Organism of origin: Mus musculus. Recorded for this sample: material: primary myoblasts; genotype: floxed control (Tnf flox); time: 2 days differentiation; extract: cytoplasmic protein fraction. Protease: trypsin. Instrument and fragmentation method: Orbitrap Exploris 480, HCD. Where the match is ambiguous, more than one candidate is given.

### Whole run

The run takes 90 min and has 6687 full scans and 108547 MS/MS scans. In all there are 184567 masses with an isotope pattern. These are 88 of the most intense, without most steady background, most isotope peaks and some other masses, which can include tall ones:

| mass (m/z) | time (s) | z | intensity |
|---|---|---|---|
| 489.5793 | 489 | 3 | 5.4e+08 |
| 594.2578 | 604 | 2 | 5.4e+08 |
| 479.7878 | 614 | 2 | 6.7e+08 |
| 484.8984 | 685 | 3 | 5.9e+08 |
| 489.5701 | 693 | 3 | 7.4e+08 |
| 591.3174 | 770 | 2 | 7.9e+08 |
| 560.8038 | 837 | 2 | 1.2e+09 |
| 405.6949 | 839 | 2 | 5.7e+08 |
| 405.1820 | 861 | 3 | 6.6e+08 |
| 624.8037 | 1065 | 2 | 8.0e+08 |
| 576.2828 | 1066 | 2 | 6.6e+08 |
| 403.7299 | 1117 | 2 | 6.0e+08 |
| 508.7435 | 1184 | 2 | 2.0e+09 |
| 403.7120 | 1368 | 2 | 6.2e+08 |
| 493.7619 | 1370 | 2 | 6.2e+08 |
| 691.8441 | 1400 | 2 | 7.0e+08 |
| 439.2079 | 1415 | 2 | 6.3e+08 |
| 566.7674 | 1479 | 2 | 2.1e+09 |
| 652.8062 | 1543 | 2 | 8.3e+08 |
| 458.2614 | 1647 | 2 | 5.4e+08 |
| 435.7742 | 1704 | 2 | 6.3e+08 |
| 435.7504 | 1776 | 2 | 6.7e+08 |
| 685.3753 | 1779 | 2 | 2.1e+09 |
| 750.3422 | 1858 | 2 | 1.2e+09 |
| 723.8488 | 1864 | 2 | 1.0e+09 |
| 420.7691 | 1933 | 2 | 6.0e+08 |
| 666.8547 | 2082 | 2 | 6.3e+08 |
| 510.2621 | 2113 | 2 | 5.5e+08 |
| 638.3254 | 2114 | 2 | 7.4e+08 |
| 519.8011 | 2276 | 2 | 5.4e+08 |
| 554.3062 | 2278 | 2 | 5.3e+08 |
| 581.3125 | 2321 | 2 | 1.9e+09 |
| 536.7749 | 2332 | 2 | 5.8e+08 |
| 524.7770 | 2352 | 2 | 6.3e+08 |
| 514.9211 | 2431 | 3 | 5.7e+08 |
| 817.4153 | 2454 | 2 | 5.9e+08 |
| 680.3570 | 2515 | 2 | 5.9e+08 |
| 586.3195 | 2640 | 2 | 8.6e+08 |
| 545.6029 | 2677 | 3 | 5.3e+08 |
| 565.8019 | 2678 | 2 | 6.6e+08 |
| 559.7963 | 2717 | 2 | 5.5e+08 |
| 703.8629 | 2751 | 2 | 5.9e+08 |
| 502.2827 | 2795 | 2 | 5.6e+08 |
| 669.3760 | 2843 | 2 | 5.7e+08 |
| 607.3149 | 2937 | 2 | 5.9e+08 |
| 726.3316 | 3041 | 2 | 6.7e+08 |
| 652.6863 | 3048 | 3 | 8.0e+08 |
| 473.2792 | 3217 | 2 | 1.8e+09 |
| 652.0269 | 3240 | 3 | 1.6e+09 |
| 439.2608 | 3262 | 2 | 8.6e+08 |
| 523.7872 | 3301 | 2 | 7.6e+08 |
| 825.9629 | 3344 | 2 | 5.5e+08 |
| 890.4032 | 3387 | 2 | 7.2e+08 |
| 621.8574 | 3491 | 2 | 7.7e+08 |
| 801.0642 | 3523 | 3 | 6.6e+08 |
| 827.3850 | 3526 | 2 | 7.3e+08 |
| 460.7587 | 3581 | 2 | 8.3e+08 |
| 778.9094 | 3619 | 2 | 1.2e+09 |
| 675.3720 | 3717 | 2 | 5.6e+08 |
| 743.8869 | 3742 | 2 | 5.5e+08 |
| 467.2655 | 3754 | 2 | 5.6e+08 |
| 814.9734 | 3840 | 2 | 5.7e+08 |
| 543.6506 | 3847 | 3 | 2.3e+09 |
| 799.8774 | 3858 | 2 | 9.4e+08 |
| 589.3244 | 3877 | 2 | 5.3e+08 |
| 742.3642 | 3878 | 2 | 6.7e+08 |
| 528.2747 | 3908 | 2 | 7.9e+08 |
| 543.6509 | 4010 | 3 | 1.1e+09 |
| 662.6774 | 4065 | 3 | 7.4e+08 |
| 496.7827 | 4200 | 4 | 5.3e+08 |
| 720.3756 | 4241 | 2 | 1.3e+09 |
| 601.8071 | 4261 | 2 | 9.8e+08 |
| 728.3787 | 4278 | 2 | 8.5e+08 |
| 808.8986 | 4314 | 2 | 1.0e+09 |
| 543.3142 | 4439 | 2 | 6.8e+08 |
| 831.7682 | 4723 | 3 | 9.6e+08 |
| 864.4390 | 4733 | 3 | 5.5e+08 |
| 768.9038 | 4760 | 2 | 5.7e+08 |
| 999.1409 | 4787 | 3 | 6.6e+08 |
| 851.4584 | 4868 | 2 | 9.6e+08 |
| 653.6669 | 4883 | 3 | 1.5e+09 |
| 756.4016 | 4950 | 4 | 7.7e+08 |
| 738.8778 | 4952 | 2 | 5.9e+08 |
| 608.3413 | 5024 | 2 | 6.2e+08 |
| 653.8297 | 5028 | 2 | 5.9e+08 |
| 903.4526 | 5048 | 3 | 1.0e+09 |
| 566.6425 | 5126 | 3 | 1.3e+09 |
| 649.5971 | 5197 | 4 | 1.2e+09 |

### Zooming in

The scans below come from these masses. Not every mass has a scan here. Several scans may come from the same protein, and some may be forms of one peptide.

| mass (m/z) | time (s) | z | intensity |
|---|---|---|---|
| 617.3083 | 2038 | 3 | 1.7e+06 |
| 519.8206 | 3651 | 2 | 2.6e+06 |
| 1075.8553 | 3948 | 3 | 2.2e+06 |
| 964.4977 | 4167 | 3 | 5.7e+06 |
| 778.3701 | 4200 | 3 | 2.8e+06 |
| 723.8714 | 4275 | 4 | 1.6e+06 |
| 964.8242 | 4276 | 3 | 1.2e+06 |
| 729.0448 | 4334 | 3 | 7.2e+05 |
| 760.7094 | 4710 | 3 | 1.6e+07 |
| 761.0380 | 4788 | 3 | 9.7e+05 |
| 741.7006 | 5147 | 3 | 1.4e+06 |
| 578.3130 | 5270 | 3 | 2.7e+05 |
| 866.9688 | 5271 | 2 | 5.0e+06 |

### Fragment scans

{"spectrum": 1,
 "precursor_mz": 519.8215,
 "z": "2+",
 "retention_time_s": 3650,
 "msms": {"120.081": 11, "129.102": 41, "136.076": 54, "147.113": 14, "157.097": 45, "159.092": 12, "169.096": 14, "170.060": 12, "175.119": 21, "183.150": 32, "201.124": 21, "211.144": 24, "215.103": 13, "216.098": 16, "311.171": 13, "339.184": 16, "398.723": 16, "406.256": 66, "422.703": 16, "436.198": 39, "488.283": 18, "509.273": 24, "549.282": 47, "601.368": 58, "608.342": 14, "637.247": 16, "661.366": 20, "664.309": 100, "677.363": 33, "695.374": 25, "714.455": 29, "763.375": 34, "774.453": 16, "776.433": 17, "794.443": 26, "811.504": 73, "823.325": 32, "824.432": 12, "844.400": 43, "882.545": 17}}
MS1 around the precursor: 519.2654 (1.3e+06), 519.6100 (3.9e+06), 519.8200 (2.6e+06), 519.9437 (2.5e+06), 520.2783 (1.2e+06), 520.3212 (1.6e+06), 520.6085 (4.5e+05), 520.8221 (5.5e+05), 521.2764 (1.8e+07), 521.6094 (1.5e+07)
Possible peptides:
* GVAPIIDVVR, 99%
Assignments: 129.102 [a2], 157.097 [b2], 175.119 [y1], 406.256 [y7++], 488.283 [y4], 601.368 [y5], 714.455 [y6], 811.504 [y7], 882.545 [y8]

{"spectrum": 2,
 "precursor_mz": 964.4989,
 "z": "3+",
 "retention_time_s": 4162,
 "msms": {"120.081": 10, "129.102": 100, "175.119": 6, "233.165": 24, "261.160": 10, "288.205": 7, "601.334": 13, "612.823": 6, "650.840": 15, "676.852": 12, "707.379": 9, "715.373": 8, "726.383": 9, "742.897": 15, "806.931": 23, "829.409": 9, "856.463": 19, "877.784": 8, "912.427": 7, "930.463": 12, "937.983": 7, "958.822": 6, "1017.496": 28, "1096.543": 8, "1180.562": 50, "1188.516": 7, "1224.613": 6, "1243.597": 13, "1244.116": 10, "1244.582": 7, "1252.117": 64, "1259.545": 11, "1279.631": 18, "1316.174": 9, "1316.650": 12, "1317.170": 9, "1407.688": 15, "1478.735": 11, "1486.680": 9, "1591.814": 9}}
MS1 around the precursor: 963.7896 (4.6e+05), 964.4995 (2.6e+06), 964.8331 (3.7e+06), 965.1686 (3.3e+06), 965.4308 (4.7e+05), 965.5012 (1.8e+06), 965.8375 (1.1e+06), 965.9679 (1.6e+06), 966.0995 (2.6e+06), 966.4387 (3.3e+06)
Possible peptides:
* FIKPLSNAYHELAQVYSTNNPSELR, 99%
Assignments: 120.081 [imm. F], 175.119 [y1], 233.165 [a2], 261.160 [b2], 288.205 [y2], 601.334 [y5], 650.840 [b11++], 707.379 [b12++], 715.373 [y6], 742.897 [b13++], 806.931 [b14++], 829.409 [y7], 856.463 [b15++], 877.784 [y23+++], 930.463 [y8], 937.983 [b16++], 958.822 [p-NH3+++], 1017.496 [y9], 1180.562 [y10], 1243.597 [y22-NH3++], 1252.117 [y22++], 1279.631 [y11], 1316.174 [y23++], 1407.688 [y12], 1478.735 [y13], 1591.814 [y14]

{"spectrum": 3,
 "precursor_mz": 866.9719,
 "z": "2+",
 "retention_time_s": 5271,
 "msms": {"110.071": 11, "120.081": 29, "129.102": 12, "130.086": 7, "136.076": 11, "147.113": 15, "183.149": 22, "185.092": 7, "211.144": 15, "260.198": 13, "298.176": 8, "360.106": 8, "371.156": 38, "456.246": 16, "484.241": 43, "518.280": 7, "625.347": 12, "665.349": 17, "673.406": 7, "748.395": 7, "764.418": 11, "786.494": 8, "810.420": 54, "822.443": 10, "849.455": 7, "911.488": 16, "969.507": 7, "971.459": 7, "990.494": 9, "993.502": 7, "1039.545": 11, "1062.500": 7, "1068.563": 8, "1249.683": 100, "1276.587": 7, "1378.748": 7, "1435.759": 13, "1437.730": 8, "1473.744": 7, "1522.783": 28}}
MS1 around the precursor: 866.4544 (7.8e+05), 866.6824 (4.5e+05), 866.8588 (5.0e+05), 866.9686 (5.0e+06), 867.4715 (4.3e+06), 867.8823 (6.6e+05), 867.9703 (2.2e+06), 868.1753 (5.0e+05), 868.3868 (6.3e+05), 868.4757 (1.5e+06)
Possible peptides:
* LPSGEPLQFVFEEIK, 90%
Assignments: 120.081 [imm. F], 129.102 [y1-H2O], 130.086 [y1-NH3], 147.113 [y1], 183.149 [a2], 185.092 [int PS], 211.144 [b2], 260.198 [y2], 298.176 [b3], 371.156 [int PSGE], 456.246 [y7++], 484.241 [b5], 518.280 [y4], 625.347 [y10++], 665.349 [y5], 764.418 [y6], 810.420 [y14++], 822.443 [b8], 911.488 [y7], 969.507 [b9], 1039.545 [y8], 1068.563 [b10], 1249.683 [y10], 1435.759 [y12], 1473.744 [b13], 1522.783 [y13]

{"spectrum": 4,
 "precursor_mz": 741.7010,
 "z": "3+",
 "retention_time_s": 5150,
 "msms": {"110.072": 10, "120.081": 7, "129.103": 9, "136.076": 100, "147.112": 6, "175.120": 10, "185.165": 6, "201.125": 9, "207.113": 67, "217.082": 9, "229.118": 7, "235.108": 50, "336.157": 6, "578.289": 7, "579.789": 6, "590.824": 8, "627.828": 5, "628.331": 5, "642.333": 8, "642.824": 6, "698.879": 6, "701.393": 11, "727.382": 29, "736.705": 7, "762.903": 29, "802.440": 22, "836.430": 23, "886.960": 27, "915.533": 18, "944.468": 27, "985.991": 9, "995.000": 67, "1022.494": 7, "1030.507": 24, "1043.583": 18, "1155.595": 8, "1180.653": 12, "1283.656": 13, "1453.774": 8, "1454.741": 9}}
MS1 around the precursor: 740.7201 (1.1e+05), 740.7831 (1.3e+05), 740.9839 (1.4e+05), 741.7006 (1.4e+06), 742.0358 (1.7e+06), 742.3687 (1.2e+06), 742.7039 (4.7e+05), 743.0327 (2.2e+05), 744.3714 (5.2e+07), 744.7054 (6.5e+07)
Possible peptides:
* YATDTFAGLCHQLTNALVER, 99%
Assignments: 110.072 [imm. H], 120.081 [imm. F], 136.076 [imm. Y], 175.120 [y1], 201.125 [int VE-CO], 207.113 [a2], 217.082 [int TD], 229.118 [int VE], 235.108 [b2], 336.157 [b3], 590.824 [y10++], 642.333 [y11++], 698.879 [y12++], 701.393 [y6], 727.382 [y13++], 762.903 [y14++], 802.440 [y7], 836.430 [y15++], 886.960 [y16++], 915.533 [y8], 944.468 [y17++], 985.991 [y18-H2O++], 995.000 [y18++], 1030.507 [y19++], 1043.583 [y9], 1180.653 [y10], 1283.656 [y11], 1453.774 [y13]

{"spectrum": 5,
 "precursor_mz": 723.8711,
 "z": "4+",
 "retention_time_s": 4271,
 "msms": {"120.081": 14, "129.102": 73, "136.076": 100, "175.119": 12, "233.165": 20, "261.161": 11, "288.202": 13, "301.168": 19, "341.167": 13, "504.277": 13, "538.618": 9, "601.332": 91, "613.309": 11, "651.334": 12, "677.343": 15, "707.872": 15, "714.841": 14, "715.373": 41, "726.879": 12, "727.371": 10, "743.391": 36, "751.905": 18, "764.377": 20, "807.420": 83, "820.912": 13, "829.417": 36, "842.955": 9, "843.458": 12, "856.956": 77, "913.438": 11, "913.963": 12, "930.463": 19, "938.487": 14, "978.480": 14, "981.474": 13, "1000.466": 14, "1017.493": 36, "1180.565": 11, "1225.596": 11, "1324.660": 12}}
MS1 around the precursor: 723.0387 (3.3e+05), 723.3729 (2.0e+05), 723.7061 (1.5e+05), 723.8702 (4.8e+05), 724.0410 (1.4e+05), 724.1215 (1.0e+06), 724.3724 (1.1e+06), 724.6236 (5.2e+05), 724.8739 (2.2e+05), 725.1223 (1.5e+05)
Relative to scan 2, this peptide measures about 0.98 Da heavier. Shared peaks include scan 2's y1, y2, y5, y6, y7, y8, y9 and y10. Moved by the same mass, divided by the ion's charge: scan 2's b11++ to 651.334, b12++ to 707.872, b13++ to 743.391, b14++ to 807.420, b15++ to 856.956.
Possible peptides:
* FIKPLSN[Deamidated]AYHELAQVYSTNNPSELR, 85%
Assignments: 120.081 [imm. F], 136.076 [imm. Y], 175.119 [y1], 233.165 [a2], 261.161 [b2], 288.202 [y2], 301.168 [y5++], 504.277 [y4], 538.618 [b14+++], 601.332 [y5], 651.334 [b11++], 707.872 [b12++], 715.373 [y6], 743.391 [b13++], 807.420 [b14++], 829.417 [y7], 856.956 [b15++], 913.438 [y8-NH3], 930.463 [y8], 938.487 [b16++], 1000.466 [y9-NH3], 1017.493 [y9], 1180.565 [y10]

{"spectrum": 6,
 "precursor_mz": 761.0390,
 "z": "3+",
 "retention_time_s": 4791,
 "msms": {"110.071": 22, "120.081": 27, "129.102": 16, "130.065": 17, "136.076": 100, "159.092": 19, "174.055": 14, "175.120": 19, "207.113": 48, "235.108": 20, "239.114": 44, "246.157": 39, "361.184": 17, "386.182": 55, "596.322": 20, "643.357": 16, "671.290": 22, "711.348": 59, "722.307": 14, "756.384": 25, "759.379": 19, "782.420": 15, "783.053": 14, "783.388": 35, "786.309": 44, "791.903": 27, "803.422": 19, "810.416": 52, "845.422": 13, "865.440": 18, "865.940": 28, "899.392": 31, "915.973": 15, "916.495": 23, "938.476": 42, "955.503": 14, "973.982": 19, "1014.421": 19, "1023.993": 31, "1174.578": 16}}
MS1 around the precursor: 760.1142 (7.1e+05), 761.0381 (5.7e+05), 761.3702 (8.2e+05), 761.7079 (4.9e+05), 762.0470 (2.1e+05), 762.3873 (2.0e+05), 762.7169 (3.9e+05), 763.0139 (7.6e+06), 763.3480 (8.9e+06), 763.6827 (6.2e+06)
Compared with scan 4, this peptide measures about 58.01 Da heavier. The peaks in common include scan 4's b2 and y1. Shifted by that mass, divided by the ion's charge: scan 4's y13++ to 756.384, y14++ to 791.903, y15++ to 865.440, y16++ to 915.973, y18++ to 1023.993.
Possible peptides:
* YATDTFAGLC[Carbamidomethyl]HQLTN[Deamidated]ALVER, 80%
Assignments: 110.071 [imm. H], 120.081 [imm. F], 136.076 [imm. Y], 175.120 [y1], 207.113 [a2], 235.108 [b2], 756.384 [y13++], 783.388 [y14-NH3++], 791.903 [y14++], 803.422 [y7], 865.440 [y15++], 865.940 [y15++ isotope], 915.973 [y16++], 916.495 [y8], 1023.993 [y18++]

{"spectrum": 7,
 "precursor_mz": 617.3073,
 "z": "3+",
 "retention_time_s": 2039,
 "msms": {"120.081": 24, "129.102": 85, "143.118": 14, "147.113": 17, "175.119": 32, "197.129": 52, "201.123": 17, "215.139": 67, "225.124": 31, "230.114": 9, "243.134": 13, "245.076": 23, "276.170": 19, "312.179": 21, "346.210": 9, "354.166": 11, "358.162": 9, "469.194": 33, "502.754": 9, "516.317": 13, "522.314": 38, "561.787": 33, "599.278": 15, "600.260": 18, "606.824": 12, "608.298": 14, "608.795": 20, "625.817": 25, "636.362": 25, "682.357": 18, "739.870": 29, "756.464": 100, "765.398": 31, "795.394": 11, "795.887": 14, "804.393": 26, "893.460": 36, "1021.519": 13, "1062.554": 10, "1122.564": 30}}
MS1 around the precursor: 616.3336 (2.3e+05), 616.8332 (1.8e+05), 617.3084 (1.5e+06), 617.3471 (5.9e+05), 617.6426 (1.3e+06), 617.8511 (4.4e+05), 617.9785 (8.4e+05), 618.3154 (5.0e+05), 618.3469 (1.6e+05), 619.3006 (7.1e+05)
Possible peptides:
* ELEDLQTQQENPLHR, 99%
Assignments: 175.119 [y1], 215.139 [a2], 225.124 [b2-H2O], 230.114 [int QT], 243.134 [b2], 245.076 [int ED], 312.179 [y2], 354.166 [b3-H2O], 358.162 [int LED], 469.194 [b4-H2O], 502.754 [y8-NH3++], 522.314 [y4], 561.787 [y9++], 625.817 [y10++], 636.362 [y5], 682.357 [y11++], 739.870 [y12++], 765.398 [y6], 795.394 [y13-H2O++], 795.887 [y13-NH3++], 804.393 [y13++], 893.460 [y7], 1021.519 [y8], 1122.564 [y9]

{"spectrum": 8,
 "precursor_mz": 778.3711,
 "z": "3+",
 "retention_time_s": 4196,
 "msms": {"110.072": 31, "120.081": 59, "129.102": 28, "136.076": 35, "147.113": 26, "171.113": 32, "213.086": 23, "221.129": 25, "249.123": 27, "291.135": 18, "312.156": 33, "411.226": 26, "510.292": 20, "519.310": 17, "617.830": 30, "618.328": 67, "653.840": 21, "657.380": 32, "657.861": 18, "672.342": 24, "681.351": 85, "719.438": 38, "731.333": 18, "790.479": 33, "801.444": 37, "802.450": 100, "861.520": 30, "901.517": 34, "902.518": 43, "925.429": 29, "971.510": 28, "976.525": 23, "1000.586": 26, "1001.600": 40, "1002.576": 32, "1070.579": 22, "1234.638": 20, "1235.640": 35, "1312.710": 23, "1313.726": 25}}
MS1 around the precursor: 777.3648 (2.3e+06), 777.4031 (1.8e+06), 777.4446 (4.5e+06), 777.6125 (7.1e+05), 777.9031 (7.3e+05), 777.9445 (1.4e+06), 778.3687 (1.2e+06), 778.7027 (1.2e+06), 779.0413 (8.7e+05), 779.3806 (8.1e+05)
Possible peptides:
* FASYC[Carbamidomethyl]LTEPGSGSDAASLLTSAK, 90%
Assignments: 120.081 [imm. F], 129.102 [y1-H2O], 136.076 [imm. Y], 147.113 [y1], 519.310 [y5], 672.342 [y15-H2O++], 681.351 [y15++], 719.438 [y7], 790.479 [y8], 861.520 [y9], 976.525 [y10]

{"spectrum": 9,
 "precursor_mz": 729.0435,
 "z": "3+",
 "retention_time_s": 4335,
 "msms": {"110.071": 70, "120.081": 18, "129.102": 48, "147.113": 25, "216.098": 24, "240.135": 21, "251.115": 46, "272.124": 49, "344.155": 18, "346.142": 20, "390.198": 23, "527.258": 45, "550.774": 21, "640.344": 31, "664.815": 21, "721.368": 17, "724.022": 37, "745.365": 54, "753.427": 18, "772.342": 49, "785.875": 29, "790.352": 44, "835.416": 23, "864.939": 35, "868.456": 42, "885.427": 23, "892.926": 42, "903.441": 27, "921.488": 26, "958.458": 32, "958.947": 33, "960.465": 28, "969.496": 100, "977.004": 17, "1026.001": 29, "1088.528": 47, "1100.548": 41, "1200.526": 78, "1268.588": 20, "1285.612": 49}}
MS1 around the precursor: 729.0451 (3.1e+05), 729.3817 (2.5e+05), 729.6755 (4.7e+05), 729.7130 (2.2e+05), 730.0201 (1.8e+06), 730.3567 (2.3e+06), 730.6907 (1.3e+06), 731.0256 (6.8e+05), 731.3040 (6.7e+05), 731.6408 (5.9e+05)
Possible peptides:
* TNQLTSVHADLC[Carbamidomethyl]QLC[Carbamidomethyl]LLAK, 85%
Assignments: 110.071 [imm. H], 129.102 [y1-H2O], 147.113 [y1], 216.098 [b2], 344.155 [b3], 721.368 [y12++], 864.939 [y15++], 921.488 [y16++], 977.004 [y17-NH3++]

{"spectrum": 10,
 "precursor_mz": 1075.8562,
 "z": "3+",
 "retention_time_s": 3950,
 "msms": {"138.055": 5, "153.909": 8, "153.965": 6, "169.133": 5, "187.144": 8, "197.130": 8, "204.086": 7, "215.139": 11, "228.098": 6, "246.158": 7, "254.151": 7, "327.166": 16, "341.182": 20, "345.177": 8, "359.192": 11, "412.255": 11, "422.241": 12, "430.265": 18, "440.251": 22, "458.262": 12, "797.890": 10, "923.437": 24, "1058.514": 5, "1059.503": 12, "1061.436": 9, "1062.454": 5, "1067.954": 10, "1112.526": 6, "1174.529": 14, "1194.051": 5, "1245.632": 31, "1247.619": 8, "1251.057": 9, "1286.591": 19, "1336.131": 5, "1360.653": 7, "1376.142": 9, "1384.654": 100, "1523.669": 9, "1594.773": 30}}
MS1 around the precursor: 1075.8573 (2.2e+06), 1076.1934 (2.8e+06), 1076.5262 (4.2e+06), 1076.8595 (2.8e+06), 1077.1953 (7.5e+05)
Possible peptides:
* LTGSVPVANYEEEELPHDPSEETLTIEAR, 90%
Assignments: 187.144 [a2], 197.130 [b2-H2O], 215.139 [b2], 246.158 [y2], 254.151 [b3-H2O], 341.182 [b4-H2O], 345.177 [int TGSV], 359.192 [b4], 430.265 [a5], 440.251 [b5-H2O], 458.262 [b5], 797.890 [y14++], 1112.526 [y19++], 1194.051 [y20++], 1245.632 [y11], 1251.057 [y21++], 1286.591 [y22++], 1336.131 [y23++], 1360.653 [y12], 1376.142 [y24-NH3++], 1384.654 [y24++], 1594.773 [y14]

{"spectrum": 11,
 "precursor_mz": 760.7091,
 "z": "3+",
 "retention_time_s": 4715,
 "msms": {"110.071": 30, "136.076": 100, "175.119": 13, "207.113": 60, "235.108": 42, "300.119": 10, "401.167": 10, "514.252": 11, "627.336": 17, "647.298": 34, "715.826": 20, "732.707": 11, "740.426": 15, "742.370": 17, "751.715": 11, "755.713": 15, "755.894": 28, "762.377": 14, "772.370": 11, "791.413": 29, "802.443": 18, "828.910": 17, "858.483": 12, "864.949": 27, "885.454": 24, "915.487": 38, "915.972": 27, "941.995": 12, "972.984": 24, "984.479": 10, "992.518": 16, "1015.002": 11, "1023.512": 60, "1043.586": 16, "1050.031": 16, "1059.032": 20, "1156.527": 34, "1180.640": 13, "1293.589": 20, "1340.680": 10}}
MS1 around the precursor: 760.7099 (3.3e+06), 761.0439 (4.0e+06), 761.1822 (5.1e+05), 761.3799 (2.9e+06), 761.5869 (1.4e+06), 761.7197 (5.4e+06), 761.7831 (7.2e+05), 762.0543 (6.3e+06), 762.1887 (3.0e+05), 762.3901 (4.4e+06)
Compared with scan 4, this peptide measures about 57.02 Da heavier. Recurring here: that scan's b2, y1, y7, y9 and y10. Shifted by that mass, divided by the ion's charge: that scan's y11 to 1340.680, y13++ to 755.894, y14++ to 791.413, y15++ to 864.949, y17++ to 972.984.
Possible peptides:
* YATDTFAGLC[Carbamidomethyl]HQLTNALVER, 99%
Assignments: 110.071 [imm. H], 136.076 [imm. Y], 175.119 [y1], 207.113 [a2], 235.108 [b2], 755.894 [y13++], 791.413 [y14++], 802.443 [y7], 864.949 [y15++], 972.984 [y17++], 1015.002 [y18-NH3++], 1023.512 [y18++], 1043.586 [y9], 1050.031 [y19-H2O++], 1059.032 [y19++], 1180.640 [y10], 1340.680 [y11]

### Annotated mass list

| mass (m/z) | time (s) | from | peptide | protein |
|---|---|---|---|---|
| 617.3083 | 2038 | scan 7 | ELEDLQTQQENPLHR | Selenon |
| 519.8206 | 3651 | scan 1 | GVAPIIDVVR | Rpl27a |
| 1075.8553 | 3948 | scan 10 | LTGSVPVANYEEEELPHDPSEETLTIEAR | Selenon |
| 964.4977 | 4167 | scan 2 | FIKPLSNAYHELAQVYSTNNPSELR | Cops3 |
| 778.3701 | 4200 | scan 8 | FASYC[Carbamidomethyl]LTEPGSGSDAASLLTSAK | Acad8 |
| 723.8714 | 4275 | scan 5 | FIKPLSN[Deamidated]AYHELAQVYSTNNPSELR | Cops3 |
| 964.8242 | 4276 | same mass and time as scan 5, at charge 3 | FIKPLSN[Deamidated]AYHELAQVYSTNNPSELR | Cops3 |
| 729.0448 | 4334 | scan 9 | TNQLTSVHADLC[Carbamidomethyl]QLC[Carbamidomethyl]LLAK | Cops3 |
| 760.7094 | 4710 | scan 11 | YATDTFAGLC[Carbamidomethyl]HQLTNALVER | Cops3 |
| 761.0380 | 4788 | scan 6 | YATDTFAGLC[Carbamidomethyl]HQLTN[Deamidated]ALVER (uncertain) | Cops3, if the peptide is right |
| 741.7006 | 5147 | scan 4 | YATDTFAGLCHQLTNALVER | Cops3 |
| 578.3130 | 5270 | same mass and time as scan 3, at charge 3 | LPSGEPLQFVFEEIK | Selenon |
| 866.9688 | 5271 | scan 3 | LPSGEPLQFVFEEIK | Selenon |

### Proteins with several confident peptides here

- Scans 2, 4, 5, 9 and 11: 3 peptides of COP9 signalosome complex subunit 3 (Cops3, O88543). These scans cover residues 95-114, 135-153 and 252-276 of its 423 residues. Scan 6 may belong here too.
- Scans 3, 7 and 10: 3 peptides of Selenoprotein N (Selenon, D3Z2R5). These scans cover residues 99-127, 356-370 and 461-475 of its 557 residues.